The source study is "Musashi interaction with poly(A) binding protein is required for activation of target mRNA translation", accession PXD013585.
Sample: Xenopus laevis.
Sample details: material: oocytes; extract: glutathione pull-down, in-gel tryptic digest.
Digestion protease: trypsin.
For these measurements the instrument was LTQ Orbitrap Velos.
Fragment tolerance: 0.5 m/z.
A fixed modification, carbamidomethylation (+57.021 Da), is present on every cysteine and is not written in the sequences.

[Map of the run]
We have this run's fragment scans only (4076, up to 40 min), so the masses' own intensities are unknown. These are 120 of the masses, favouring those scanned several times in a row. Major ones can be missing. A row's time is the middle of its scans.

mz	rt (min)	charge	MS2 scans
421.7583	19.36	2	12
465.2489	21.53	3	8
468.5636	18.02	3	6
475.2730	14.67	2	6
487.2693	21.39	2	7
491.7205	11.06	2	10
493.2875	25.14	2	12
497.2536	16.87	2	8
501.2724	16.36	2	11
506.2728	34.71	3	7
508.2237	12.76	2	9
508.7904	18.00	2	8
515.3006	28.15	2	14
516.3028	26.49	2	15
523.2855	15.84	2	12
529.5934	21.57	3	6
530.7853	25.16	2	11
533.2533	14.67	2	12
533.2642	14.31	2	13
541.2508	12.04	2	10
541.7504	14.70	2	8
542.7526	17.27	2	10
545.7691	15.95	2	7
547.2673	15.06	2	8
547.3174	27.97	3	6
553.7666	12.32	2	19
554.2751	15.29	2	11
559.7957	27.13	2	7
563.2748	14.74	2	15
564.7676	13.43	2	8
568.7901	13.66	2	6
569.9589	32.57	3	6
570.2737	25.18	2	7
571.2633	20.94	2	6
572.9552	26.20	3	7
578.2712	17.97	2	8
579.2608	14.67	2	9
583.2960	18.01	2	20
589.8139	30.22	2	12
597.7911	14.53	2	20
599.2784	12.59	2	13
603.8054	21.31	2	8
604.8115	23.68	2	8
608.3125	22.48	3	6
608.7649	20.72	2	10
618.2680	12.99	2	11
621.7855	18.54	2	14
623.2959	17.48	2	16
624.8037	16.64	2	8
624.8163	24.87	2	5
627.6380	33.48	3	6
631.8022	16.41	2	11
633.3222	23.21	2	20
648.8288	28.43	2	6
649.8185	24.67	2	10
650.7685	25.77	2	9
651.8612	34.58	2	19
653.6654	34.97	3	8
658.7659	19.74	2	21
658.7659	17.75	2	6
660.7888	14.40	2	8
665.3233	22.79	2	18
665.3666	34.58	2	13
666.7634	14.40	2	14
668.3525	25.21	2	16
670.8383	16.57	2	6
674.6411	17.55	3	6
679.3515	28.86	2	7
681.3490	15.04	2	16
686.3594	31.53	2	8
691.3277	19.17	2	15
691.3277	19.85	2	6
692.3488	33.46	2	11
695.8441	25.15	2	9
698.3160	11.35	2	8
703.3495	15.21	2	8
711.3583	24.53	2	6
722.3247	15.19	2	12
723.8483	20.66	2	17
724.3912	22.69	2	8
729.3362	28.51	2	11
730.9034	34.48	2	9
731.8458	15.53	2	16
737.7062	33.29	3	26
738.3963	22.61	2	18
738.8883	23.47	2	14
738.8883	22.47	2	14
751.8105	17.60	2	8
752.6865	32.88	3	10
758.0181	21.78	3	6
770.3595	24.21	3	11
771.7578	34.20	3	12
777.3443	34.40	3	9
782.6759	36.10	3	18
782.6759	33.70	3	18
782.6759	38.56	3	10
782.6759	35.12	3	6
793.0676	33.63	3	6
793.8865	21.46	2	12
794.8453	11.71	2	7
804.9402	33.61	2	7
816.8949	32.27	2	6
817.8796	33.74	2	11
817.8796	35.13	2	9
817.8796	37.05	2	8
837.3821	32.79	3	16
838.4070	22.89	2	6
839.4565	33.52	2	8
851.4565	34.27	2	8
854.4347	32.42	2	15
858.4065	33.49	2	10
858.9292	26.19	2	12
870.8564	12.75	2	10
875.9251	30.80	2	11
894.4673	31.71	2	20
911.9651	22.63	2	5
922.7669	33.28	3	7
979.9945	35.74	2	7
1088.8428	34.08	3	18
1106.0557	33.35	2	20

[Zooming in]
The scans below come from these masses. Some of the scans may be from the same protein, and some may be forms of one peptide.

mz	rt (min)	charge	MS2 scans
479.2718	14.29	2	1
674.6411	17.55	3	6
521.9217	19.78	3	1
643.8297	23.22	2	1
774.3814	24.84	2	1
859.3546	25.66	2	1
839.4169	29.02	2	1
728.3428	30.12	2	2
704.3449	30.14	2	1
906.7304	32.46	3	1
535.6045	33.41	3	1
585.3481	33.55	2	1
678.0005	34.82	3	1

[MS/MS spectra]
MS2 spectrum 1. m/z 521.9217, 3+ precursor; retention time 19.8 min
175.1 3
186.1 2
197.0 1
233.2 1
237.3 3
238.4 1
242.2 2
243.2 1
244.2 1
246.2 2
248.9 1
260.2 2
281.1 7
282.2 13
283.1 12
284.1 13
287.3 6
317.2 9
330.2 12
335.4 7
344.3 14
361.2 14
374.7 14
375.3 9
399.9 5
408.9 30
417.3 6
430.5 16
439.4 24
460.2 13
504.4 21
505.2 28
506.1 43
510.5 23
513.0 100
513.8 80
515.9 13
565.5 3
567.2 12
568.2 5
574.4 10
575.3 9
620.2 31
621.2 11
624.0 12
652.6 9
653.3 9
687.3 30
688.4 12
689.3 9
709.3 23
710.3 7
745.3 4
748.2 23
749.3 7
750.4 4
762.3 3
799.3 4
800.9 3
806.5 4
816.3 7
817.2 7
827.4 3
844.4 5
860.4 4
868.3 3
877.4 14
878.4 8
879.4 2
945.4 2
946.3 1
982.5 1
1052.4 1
Interpretation: APGM(+15.99)NSIEQGM(+15.99)VGLK
Assignment confidence: very high
From: YTH domain-containing family protein (ythdf1.S, A0A974BTF5)
Peak identities:
260.2,y2
317.2,y3
282.2,y5^2
620.2,y6
748.2,y7
374.7,y7^2
877.4,y8
439.4,y8^2
574.4,b6
687.3,b7
344.3,b7^2
816.3,b8
408.9,b8^2
624.0,b12^2
652.6,b13^2
709.3,b14^2
860.4,y8-NH3
799.3,b8-NH3
515.9,p-H2O^3
621.2,y6 iso1
688.4,b7 iso1
749.3,y7 iso1
878.4,y8 iso1

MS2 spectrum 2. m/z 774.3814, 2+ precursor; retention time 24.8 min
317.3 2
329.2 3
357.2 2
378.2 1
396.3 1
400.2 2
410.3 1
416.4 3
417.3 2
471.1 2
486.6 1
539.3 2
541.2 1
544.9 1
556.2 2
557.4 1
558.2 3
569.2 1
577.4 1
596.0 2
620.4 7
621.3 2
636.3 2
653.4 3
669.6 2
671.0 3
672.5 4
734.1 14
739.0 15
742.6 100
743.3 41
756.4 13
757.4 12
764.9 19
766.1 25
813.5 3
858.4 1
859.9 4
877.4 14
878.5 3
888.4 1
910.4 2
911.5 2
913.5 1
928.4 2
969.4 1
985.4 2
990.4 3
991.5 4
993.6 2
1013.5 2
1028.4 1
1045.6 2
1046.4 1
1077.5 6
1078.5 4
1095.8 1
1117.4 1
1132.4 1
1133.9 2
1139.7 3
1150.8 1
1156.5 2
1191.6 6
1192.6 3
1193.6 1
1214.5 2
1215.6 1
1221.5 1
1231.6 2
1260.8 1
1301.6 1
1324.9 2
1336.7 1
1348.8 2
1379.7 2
Relative to scan 1, this peptide measures about 16.00 Da lighter. The peaks in common include scan 1's y3, y6 and y8. Shifted by that mass: that scan's b6 to 558.2.
Interpretation: APGMNSIEQGM(+15.99)VGLK
Assignment confidence: very high
From: YTH domain-containing family protein (ythdf1.S, A0A974BTF5)
Peak identities:
317.3,y3
416.4,y4
620.4,y6
877.4,y8
990.4,y9
1077.5,y10
1191.6,y11
739.0,y14^2
558.2,b6
928.4,b9
1231.6,b12
653.4,b7-H2O
329.2,a4
621.3,y6 iso1
878.5,y8 iso1
1078.5,y10 iso1
1192.6,y11 iso1

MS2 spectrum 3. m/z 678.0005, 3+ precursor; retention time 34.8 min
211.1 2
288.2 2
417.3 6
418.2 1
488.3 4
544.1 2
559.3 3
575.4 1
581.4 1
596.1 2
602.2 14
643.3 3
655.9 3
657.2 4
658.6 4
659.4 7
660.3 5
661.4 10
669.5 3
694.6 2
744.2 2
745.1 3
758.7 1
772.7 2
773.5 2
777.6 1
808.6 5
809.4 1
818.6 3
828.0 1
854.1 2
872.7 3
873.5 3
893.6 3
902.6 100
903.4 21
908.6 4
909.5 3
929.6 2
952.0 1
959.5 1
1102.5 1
Interpretation: (+42.01)-SVPAFIDVTEEDQAAELR
Assignment confidence: very high
From: Eukaryotic translation initiation factor 3 subunit M (eif3m, Q7ZYU8)
Peak identities:
288.2,y2
417.3,y3
488.3,y4
559.3,y5
745.1,y13^2
818.6,y14^2
902.6,y16^2
657.2,b6
808.6,b15^2
929.6,b17^2
893.6,y16-H2O^2
211.1,b2-H2O
418.2,y3 iso1

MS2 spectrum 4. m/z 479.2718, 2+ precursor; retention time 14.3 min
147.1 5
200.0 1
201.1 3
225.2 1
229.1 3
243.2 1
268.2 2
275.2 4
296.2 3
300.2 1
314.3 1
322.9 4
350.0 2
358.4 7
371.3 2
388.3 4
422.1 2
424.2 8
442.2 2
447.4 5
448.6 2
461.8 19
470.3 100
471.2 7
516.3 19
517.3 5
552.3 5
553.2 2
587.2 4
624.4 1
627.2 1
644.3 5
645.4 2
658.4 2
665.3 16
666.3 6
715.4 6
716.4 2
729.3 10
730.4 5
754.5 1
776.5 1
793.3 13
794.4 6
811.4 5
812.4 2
Interpretation: VEAAAAQLGK
Assignment confidence: high
From: Elongation factor 1-alpha (P17506)
Peak identities:
147.1,y1
516.3,y5
587.2,y6
729.3,y8
229.1,b2
371.3,b4
442.2,b5
811.4,b9
424.2,b5-H2O
793.3,b9-H2O
201.1,a2
470.3,p-H2O^2
517.3,y5 iso1
730.4,y8 iso1
812.4,b9 iso1

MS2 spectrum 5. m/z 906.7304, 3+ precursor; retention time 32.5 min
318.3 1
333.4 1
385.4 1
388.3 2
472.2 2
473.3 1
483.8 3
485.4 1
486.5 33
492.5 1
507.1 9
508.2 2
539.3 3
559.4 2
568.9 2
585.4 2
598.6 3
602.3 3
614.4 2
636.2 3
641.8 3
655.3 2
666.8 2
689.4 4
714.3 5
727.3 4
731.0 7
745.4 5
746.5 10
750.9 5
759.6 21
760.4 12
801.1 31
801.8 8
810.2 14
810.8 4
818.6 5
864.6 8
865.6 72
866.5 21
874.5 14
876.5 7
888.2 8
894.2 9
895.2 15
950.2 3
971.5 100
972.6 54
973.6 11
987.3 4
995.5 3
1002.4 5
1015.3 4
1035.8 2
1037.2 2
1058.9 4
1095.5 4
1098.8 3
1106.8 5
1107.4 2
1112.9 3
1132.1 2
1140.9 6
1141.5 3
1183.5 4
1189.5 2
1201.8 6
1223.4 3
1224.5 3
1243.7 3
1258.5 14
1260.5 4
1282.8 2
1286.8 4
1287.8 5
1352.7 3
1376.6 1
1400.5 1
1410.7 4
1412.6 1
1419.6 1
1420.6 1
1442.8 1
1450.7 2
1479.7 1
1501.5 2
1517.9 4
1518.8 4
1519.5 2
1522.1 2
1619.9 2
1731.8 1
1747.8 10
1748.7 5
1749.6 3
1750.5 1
Interpretation: M(+15.99)TEEPLM(+15.99)CAYCVTEPGAGSDVAGLK
Assignment confidence: high
From: Medium-chain specific acyl-CoA dehydrogenase, mitochondrial (acadm.L, Q6DEB8)
Peak identities:
602.3,y6
746.5,y8
874.5,y10
971.5,y11
486.5,y11^2
731.0,y15^2
1106.8,y21^2
507.1,b4
864.6,b7
1095.5,b9
1258.5,b10
759.6,b12^2
810.2,b13^2
1747.8,b14
801.1,b13-H2O^2
865.6,b14-H2O^2
508.2,b4 iso1
972.6,y11 iso1
1748.7,b14 iso1

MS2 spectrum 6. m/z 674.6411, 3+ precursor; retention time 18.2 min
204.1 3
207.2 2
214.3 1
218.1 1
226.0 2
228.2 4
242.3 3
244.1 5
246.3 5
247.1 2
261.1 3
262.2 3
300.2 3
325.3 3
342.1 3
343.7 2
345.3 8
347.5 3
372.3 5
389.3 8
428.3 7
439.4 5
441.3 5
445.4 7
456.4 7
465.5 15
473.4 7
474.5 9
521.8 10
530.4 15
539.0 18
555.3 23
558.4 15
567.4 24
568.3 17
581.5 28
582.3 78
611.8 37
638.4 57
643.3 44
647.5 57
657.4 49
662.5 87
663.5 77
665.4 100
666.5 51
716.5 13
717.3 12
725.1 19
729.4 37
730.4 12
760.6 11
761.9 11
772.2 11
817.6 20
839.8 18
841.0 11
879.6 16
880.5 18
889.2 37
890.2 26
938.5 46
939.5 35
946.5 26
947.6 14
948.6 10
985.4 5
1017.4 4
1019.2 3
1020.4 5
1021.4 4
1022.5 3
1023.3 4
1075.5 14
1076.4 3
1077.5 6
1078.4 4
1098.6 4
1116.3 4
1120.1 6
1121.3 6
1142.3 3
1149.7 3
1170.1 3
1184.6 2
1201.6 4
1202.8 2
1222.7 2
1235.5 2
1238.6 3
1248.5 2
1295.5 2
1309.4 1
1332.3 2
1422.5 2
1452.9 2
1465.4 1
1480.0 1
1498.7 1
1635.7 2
Interpretation: SM(+15.99)HQAQTM(+15.99)EGCSSPIVVK
Assignment confidence: very high
From: CUGBP Elav-like family member 1-A (cugbp1-a, O57406)
Peak identities:
246.3,y2
345.3,y3
555.3,y5
729.4,y7
445.4,y8^2
946.5,y9
1075.5,y10
1222.7,y11
611.8,y11^2
662.5,y12^2
761.9,y14^2
372.3,b3
539.0,b9^2
567.4,b10^2
647.5,b11^2
839.8,b15^2
938.5,b17^2
228.2,y2-H2O
441.3,y4-NH3
1116.3,b10-NH3
558.4,b10-H2O^2
638.4,b11-H2O^2
725.1,b13-H2O^2
207.2,a2
772.2,a7
889.2,y8 or b16^2
730.4,y7 iso1
947.6,y9 iso1

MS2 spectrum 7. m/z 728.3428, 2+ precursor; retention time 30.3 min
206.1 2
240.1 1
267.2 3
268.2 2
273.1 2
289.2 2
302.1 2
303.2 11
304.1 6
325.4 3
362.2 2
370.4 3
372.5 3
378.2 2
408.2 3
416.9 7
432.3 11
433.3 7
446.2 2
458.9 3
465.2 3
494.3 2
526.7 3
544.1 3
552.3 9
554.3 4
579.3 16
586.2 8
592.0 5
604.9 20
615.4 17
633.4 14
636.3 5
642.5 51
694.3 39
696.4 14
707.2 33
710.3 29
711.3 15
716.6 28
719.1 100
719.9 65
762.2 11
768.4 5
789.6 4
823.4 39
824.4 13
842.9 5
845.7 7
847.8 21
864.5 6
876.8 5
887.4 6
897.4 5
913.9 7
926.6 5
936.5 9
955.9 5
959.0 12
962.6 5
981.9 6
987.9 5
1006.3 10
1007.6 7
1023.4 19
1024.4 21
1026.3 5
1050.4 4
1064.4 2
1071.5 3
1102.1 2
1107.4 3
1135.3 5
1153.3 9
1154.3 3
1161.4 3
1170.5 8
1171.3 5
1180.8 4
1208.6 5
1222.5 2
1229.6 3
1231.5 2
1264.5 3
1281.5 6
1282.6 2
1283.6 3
Interpretation: ATIM(+15.99)SLEDFEQR
Assignment confidence: very high
From: Nuclear distribution protein nudE homolog 1-A (nde1-a, Q66J96) (or a close relative)
Peak identities:
303.2,y2
432.3,y3
579.3,y4
694.3,y5
823.4,y6
936.5,y7
1023.4,y8
1170.5,y9
586.2,y9^2
1283.6,y10
642.5,y10^2
633.4,b6
762.2,b7
1024.4,b9
1281.5,b11
615.4,b6-H2O
1264.5,b11-NH3
1006.3,b9-H2O or y8-NH3
1153.3,b10 or y9-NH3
719.1,p-H2O^2
824.4,y6 iso1
1171.3,y9 iso1
1282.6,b11 iso1

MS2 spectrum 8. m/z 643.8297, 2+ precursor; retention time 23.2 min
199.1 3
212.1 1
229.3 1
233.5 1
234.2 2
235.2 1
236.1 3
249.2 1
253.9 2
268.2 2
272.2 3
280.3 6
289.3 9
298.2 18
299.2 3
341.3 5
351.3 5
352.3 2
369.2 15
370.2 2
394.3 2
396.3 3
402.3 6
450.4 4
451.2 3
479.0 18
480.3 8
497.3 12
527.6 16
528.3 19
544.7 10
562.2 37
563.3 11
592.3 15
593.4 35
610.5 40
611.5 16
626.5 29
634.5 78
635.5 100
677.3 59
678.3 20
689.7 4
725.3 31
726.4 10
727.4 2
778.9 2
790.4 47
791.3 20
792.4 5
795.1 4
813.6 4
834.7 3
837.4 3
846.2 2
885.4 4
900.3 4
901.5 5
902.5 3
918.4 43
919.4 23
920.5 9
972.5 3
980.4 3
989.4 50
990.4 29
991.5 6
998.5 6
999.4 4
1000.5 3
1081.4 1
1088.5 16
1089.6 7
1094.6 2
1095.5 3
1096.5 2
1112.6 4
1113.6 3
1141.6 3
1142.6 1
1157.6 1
Interpretation: TPVAQLDCLNR
Assignment confidence: very high
From: Transducin-like enhancer protein 1 (esg1, O42469)
Peak identities:
289.3,y2
402.3,y3
562.2,y4
677.3,y5
790.4,y6
918.4,y7
989.4,y8
1088.5,y9
544.7,y9^2
593.4,y10^2
199.1,b2
298.2,b3
369.2,b4
497.3,b5
610.5,b6
725.3,b7
885.4,b8
998.5,b9
1112.6,b10
272.2,y2-NH3
900.3,y7-H2O
901.5,y7-NH3
972.5,y8-NH3
280.3,b3-H2O
351.3,b4-H2O
480.3,b5-NH3
592.3,b6-H2O
980.4,b9-H2O
1095.5,b10-NH3
341.3,a4
634.5,p-H2O^2
370.2,b4 iso1
563.3,y4 iso1
611.5,b6 iso1
678.3,y5 iso1
726.4,b7 iso1
791.3,y6 iso1
902.5,y7-NH3 iso1
919.4,y7 iso1
990.4,y8 iso1
999.4,b9 iso1
1089.6,y9 iso1
1096.5,b10-NH3 iso1

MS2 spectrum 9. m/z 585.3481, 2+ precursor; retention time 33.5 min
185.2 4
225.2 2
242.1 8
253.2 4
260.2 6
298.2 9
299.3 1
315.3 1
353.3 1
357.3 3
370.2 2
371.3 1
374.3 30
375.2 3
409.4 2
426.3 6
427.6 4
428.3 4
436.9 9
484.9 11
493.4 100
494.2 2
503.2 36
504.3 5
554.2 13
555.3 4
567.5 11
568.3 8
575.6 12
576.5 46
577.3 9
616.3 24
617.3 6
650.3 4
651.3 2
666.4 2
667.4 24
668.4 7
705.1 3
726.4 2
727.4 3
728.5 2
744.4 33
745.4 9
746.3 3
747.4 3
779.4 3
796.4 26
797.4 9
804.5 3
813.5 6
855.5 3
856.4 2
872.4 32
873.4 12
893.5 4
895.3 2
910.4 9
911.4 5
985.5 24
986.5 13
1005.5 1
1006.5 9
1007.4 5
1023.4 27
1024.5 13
Interpretation: AILQEIQNLK
Assignment confidence: low
Other contenders: AIQLEIQNLK (very low)
The peaks leave doubt about the order of one residue pair.
Peak identities (best match):
260.2,y2
374.3,y3
744.4,y6
872.4,y7
436.9,y7^2
985.5,y8
493.4,y8^2
185.2,b2
298.2,b3
426.3,b4
555.3,b5
668.4,b6
796.4,b7
910.4,b8
1023.4,b9
242.1,y2-H2O
357.3,y3-NH3
726.4,y6-H2O
727.4,y6-NH3
855.5,y7-NH3
650.3,b6-H2O
779.4,b7-NH3
893.5,b8-NH3
1005.5,b9-H2O
1006.5,b9-NH3
576.5,p-H2O^2
577.3,p-NH3^2
375.2,y3 iso1
728.5,y6-NH3 iso1
745.4,y6 iso1
797.4,b7 iso1
856.4,y7-NH3 iso1
873.4,y7 iso1
911.4,b8 iso1
986.5,y8 iso1
1007.4,b9-NH3 iso1
1024.5,b9 iso1

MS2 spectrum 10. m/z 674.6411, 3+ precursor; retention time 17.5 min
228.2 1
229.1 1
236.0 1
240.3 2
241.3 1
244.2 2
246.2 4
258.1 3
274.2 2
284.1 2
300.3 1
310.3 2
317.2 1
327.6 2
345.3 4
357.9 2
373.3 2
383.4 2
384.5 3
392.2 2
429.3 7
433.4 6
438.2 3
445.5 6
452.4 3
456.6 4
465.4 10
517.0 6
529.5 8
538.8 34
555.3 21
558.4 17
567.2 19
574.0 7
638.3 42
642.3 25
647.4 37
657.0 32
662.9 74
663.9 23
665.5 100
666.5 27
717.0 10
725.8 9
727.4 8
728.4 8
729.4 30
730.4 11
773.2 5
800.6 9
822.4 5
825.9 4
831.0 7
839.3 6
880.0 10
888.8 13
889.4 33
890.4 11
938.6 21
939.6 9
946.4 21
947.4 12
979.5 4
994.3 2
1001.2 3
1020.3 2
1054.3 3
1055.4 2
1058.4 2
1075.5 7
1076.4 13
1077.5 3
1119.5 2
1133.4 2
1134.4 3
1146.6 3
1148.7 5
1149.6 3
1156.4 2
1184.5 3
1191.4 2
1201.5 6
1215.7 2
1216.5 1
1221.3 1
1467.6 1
Same precursor as scan 6. Recurring here: that scan's b15^2, b17^2, y2, y3, y5, y7, y9 and y10.
Interpretation: SM(+15.99)HQAQTM(+15.99)EGCSSPIVVK
Assignment confidence: very high
From: CUGBP Elav-like family member 1-A (cugbp1-a, O57406)
Peak identities:
246.2,y2
345.3,y3
555.3,y5
642.3,y6
729.4,y7
889.4,y8
946.4,y9
1075.5,y10
825.9,y15^2
1076.4,b9
1133.4,b10
567.2,b10^2
647.4,b11^2
1467.6,b13
839.3,b15^2
888.8,b16^2
938.6,b17^2
558.4,b10-H2O^2
638.3,b11-H2O^2
880.0,b16-H2O^2
730.4,y7 iso1
890.4,y8 iso1
1077.5,b9 iso1

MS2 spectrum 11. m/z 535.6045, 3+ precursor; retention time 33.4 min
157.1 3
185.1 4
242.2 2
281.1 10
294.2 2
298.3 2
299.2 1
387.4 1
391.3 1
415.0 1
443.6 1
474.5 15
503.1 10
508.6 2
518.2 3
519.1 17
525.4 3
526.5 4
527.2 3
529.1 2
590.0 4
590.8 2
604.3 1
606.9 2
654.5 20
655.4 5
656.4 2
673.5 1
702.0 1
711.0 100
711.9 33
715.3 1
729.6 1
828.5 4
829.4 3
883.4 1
Interpretation: AIIEEYLHINDM(+15.99)K
Assignment confidence: very high
From: Eukaryotic Translation initiation factor 4 gamma, 1 S homeolog isoform X1 (eif4g1.S, A0A8J0VDY6)
Peak identities:
525.4,y8^2
654.5,y10^2
711.0,y11^2
474.5,y11^3
185.1,b2
157.1,a2

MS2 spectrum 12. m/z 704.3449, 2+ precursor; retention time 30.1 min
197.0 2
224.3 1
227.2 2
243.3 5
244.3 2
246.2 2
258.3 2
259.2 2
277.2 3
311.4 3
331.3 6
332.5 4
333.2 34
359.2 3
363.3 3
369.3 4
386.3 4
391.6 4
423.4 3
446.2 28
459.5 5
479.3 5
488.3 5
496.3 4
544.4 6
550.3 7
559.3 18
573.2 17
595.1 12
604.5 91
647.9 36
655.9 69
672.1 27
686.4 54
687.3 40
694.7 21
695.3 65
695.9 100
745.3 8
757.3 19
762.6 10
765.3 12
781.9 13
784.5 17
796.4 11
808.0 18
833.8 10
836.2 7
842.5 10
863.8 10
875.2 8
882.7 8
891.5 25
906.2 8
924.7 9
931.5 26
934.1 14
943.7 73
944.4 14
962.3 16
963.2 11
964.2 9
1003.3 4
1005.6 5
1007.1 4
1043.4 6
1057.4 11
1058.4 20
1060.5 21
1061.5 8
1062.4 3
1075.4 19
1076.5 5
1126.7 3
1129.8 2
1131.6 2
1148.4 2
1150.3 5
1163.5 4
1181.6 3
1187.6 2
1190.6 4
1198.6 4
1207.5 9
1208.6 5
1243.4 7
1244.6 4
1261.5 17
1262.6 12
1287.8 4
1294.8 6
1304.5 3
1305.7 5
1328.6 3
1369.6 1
Interpretation: LSM(+15.99)ENEELLWK
Assignment confidence: very high
From: Microtubule-associated tumor suppressor 1 homolog (mtus1, Q7SZL5)
Peak identities:
333.2,y2
446.2,y3
559.3,y4
931.5,y7
1060.5,y8
1207.5,y9
604.5,y9^2
647.9,y10^2
962.3,b8
1075.4,b9
1261.5,b10
1043.4,y8-NH3
1190.6,y9-NH3
573.2,b5-H2O
1057.4,b9-H2O
1058.4,b9-NH3
695.3,p-H2O^2
963.2,b8 iso1
1061.5,y8 iso1
1076.5,b9 iso1
1208.6,y9 iso1
1262.6,b10 iso1

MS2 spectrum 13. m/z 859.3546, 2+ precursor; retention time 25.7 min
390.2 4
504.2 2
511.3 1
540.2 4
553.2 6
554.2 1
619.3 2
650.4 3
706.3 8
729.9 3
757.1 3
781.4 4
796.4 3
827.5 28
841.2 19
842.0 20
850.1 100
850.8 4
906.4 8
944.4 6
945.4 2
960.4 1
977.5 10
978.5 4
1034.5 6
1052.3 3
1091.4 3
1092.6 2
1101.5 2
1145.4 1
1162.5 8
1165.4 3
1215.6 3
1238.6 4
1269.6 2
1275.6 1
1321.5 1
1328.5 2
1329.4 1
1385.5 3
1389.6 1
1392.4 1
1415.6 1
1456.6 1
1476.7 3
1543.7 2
Interpretation: MGQM(+31.99)FM(+15.99)YDLYQSR
Assignment confidence: low
Other contenders: M(+31.99)GQMFM(+15.99)YDLYQSR (very low)
The site of the modification is ambiguous.
From: Cleavage and polyadenylation specificity factor subunit 2 (cpsf2.L, A0A8J0TBX8)
Peak identities (best match):
390.2,y3
553.2,y4
781.4,y6
944.4,y7
1091.4,y8
1238.6,y9
1052.3,b8
1165.4,b9
1328.5,b10
1456.6,b11
1543.7,b12
757.1,b6-NH3
850.1,p-H2O^2
554.2,y4 iso1
945.4,y7 iso1
1092.6,y8 iso1
1329.4,b10 iso1

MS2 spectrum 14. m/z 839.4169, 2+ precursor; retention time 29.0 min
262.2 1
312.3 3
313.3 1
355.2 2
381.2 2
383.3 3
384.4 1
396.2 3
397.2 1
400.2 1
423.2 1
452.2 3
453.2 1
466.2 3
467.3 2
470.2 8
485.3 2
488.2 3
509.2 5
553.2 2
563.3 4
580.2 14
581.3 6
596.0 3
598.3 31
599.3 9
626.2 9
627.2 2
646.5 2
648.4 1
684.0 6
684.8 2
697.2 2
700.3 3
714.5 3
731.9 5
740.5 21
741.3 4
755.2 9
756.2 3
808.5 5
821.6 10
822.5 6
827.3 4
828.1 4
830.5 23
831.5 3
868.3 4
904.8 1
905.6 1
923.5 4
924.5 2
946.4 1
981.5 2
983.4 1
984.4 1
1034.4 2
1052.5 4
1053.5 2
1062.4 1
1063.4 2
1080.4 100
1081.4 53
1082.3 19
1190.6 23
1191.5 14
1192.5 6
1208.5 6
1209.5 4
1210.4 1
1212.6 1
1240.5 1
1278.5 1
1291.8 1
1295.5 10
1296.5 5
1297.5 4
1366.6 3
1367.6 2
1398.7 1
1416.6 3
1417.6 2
Interpretation: VVLASQPDLECGFSR
Assignment confidence: very high
From: Cleavage and polyadenylation specificity factor subunit 2 (cpsf2.L, A0A8J0TBX8)
Peak identities:
466.2,y4
626.2,y5
755.2,y6
868.3,y7
1080.4,y9
1208.5,y10
1295.5,y11
1366.6,y12
740.5,y13^2
312.3,b3
383.3,b4
470.2,b5
598.3,b6
923.5,b9
1052.5,b10
1416.6,b13
452.2,b5-H2O
580.2,b6-H2O
830.5,p-H2O^2
453.2,b5-H2O iso1
599.3,b6 iso1
627.2,y5 iso1
756.2,y6 iso1
924.5,b9 iso1
1053.5,b10 iso1
1081.4,y9 iso1
1209.5,y10 iso1
1296.5,y11 iso1
1367.6,y12 iso1
1417.6,b13 iso1

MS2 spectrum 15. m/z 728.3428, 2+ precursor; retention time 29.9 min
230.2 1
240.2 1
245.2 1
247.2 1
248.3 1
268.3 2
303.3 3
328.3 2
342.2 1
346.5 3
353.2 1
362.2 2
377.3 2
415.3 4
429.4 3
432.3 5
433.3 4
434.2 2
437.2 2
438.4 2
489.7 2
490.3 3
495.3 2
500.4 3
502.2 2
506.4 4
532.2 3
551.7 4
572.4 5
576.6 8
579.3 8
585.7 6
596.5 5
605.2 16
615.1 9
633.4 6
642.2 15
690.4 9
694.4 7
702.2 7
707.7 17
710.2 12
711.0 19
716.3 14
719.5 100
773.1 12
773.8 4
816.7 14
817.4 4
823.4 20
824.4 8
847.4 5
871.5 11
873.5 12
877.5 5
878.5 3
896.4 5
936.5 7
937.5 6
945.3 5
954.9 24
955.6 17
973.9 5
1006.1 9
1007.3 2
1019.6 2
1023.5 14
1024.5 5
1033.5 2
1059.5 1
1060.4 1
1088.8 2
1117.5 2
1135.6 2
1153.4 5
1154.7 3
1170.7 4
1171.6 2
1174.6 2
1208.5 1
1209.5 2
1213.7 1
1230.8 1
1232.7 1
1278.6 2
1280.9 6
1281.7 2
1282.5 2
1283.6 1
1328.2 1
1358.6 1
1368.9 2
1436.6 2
The same precursor as scan 7 and at about the same time. The peaks in common include scan 7's y3, y4, y5, y6, y7, y8, y9 and y10^2.
Interpretation: ATIM(+15.99)SLEDFEQR
Assignment confidence: very high
From: Nuclear distribution protein nudE homolog 1-A (nde1-a, Q66J96) (or a close relative)
Peak identities:
303.3,y2
432.3,y3
579.3,y4
694.4,y5
823.4,y6
936.5,y7
1023.5,y8
1170.7,y9
642.2,y10^2
433.3,b4
633.4,b6
877.5,b8
1024.5,b9
502.2,b5-H2O
719.5,p-H2O^2
824.4,y6 iso1
878.5,b8 iso1
1171.6,y9 iso1

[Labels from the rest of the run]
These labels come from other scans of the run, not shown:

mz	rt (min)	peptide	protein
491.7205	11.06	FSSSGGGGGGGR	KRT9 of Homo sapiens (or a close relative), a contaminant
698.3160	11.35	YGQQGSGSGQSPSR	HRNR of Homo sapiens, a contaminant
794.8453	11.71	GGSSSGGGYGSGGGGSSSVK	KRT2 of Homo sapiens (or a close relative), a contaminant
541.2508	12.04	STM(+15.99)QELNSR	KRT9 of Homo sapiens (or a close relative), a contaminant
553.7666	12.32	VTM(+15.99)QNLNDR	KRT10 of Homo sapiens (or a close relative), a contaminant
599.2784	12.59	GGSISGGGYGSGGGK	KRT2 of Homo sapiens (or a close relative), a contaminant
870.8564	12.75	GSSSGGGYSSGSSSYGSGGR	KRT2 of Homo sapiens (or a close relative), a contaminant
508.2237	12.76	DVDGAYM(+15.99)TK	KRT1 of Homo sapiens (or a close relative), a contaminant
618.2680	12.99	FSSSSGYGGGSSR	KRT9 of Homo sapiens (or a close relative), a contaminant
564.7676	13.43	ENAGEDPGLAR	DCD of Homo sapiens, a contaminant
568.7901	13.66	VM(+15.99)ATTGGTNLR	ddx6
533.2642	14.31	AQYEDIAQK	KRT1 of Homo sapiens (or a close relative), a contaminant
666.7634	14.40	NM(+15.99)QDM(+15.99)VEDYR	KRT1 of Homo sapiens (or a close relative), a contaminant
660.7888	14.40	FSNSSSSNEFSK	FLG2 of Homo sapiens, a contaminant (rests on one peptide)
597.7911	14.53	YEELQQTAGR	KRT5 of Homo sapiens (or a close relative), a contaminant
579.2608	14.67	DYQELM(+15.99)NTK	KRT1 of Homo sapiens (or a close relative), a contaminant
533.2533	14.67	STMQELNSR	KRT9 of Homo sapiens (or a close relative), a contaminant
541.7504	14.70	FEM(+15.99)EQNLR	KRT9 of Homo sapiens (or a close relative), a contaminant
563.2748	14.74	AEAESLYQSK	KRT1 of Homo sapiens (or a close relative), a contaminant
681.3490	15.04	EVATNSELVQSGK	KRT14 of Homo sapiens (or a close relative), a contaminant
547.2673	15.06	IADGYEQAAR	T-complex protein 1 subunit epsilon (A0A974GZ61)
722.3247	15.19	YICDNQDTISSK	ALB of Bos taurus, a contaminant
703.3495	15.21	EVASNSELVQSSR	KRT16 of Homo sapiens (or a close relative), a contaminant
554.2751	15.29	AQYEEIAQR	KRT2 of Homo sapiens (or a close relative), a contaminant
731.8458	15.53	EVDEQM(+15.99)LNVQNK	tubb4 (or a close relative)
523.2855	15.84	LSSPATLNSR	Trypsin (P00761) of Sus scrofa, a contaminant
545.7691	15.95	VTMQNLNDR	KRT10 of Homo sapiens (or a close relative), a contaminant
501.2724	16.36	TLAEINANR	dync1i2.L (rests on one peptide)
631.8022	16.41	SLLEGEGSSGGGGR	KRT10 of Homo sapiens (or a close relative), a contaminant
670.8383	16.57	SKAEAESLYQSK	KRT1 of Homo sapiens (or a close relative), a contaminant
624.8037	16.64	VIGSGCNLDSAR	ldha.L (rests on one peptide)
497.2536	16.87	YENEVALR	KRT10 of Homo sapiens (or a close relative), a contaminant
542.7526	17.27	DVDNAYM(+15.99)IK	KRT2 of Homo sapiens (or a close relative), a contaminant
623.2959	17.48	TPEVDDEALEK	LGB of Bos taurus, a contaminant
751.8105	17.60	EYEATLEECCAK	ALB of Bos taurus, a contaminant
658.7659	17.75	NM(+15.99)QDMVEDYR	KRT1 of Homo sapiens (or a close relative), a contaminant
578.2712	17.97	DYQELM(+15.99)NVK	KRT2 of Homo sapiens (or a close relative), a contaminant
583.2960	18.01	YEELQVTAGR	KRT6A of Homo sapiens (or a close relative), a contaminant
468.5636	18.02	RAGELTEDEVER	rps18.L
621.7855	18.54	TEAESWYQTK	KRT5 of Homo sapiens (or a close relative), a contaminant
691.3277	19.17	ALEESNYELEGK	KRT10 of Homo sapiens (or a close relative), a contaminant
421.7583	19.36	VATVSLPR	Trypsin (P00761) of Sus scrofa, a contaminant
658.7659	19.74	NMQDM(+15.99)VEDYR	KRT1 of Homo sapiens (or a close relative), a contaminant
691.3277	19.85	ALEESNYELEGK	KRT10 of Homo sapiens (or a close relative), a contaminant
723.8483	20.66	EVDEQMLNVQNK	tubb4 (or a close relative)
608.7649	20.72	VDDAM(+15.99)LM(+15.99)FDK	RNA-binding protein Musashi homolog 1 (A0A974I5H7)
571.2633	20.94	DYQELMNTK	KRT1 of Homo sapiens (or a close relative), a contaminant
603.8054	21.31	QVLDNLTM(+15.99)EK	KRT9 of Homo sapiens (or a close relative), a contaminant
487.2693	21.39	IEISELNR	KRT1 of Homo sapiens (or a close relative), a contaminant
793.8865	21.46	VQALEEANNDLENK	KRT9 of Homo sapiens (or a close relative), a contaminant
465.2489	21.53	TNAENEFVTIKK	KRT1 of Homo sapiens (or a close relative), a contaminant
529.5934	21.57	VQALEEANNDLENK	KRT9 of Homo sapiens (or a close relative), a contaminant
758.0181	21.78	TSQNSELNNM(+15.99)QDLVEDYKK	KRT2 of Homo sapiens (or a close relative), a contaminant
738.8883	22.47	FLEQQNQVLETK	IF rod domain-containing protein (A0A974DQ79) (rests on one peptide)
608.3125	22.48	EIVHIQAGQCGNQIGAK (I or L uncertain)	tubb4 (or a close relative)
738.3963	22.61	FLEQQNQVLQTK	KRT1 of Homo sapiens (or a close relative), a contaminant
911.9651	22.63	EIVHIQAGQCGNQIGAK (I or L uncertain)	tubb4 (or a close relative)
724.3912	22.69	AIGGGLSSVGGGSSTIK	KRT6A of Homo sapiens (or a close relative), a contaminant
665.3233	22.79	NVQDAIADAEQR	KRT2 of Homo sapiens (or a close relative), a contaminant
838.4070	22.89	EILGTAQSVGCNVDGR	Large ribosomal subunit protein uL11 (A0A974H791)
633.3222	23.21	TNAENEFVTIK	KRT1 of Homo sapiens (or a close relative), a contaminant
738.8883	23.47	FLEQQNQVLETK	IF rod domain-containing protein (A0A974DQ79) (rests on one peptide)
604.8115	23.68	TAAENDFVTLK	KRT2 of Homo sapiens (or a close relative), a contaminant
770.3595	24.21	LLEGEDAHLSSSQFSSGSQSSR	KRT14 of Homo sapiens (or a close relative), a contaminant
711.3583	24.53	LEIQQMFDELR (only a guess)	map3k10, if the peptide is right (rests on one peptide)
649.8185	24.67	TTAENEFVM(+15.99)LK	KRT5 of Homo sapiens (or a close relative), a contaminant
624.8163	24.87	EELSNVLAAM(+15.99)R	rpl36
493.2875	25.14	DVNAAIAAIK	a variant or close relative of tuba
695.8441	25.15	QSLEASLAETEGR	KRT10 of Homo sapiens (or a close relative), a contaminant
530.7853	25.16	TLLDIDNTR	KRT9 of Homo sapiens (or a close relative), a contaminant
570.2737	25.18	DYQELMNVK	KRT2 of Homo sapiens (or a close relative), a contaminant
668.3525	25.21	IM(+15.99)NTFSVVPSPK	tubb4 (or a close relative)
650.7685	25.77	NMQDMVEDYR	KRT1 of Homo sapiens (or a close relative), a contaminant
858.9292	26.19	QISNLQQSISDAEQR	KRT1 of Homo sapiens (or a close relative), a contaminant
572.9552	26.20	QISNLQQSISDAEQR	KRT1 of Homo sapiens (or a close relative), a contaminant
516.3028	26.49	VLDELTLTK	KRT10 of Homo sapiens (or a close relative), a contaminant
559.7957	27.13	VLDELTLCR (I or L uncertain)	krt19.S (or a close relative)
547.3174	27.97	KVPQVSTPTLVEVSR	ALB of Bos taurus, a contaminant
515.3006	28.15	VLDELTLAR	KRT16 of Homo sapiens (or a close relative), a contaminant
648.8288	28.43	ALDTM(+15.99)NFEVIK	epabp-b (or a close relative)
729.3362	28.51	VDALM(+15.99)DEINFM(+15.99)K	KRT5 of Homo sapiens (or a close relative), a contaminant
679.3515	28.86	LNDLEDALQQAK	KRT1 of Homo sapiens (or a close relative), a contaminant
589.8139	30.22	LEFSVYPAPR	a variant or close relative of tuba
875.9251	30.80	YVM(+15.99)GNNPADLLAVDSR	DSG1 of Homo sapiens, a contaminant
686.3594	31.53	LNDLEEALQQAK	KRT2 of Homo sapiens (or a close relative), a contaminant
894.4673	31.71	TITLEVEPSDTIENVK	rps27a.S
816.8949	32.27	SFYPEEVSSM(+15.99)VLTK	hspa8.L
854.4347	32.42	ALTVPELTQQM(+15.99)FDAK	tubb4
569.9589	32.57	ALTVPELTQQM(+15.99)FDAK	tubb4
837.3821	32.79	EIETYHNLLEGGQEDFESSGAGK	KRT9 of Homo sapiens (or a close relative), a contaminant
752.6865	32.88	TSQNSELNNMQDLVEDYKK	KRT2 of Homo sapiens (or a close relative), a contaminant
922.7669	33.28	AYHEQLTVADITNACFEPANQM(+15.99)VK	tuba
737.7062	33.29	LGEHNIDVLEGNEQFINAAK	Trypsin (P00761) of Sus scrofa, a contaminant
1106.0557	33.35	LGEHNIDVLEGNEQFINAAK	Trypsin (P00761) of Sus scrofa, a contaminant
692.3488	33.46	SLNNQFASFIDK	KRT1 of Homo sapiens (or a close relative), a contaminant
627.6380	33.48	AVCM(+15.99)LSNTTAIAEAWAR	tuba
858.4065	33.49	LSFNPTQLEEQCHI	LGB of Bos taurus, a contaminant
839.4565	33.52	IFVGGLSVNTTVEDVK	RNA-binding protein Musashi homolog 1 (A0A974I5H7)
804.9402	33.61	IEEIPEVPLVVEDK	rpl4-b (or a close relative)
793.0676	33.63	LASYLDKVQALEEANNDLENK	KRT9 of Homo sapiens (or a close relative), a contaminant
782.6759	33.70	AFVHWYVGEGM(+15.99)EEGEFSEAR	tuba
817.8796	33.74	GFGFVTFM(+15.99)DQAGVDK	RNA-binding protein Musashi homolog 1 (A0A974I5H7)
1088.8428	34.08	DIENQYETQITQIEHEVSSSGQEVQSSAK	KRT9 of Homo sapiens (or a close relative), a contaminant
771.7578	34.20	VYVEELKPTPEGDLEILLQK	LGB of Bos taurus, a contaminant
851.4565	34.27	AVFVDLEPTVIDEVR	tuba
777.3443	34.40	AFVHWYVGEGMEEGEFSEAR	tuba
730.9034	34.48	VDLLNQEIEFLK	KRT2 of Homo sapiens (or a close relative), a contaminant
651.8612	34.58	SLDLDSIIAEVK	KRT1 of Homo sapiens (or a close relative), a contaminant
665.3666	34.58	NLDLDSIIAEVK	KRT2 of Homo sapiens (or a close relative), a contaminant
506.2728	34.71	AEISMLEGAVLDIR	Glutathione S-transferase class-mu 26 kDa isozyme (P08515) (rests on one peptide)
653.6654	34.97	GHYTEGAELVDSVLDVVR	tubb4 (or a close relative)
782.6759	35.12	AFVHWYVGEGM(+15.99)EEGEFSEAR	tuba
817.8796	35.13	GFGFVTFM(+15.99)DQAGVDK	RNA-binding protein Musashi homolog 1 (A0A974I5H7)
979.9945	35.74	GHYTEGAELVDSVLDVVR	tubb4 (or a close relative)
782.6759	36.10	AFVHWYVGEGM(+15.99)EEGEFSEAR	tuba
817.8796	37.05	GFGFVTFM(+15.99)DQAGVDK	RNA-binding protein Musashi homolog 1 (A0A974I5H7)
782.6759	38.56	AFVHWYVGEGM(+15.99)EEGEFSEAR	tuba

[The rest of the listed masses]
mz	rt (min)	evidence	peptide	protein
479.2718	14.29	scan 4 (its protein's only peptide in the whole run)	VEAAAAQLGK	Elongation factor 1-alpha (P17506) (rests on one peptide)
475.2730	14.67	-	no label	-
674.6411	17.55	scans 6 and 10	SM(+15.99)HQAQTM(+15.99)EGCSSPIVVK	cugbp1-a
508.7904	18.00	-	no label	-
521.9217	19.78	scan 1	APGM(+15.99)NSIEQGM(+15.99)VGLK	ythdf1.S
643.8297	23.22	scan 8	TPVAQLDCLNR	esg1
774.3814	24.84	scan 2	APGMNSIEQGM(+15.99)VGLK	ythdf1.S
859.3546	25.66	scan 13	MGQM(+31.99)FM(+15.99)YDLYQSR (site uncertain)	cpsf2.L
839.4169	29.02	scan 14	VVLASQPDLECGFSR	cpsf2.L
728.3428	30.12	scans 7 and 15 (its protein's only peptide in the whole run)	ATIM(+15.99)SLEDFEQR	nde1-a (or a close relative) (rests on one peptide)
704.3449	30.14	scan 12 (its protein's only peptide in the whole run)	LSM(+15.99)ENEELLWK	mtus1 (rests on one peptide)
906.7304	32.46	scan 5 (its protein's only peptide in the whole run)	M(+15.99)TEEPLM(+15.99)CAYCVTEPGAGSDVAGLK	acadm.L (rests on one peptide)
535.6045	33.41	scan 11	AIIEEYLHINDM(+15.99)K	eif4g1.S
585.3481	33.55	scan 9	AILQEIQNLK (uncertain)	-
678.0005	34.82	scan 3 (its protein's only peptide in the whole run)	(+42.01)-SVPAFIDVTEEDQAAELR	eif3m (rests on one peptide)

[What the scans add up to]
- Scans 13 and 14: 2 peptides of Cleavage and polyadenylation specificity factor subunit 2 (cpsf2.L, A0A8J0TBX8). These scans cover residues 144-156 and 376-390 of its 834 residues.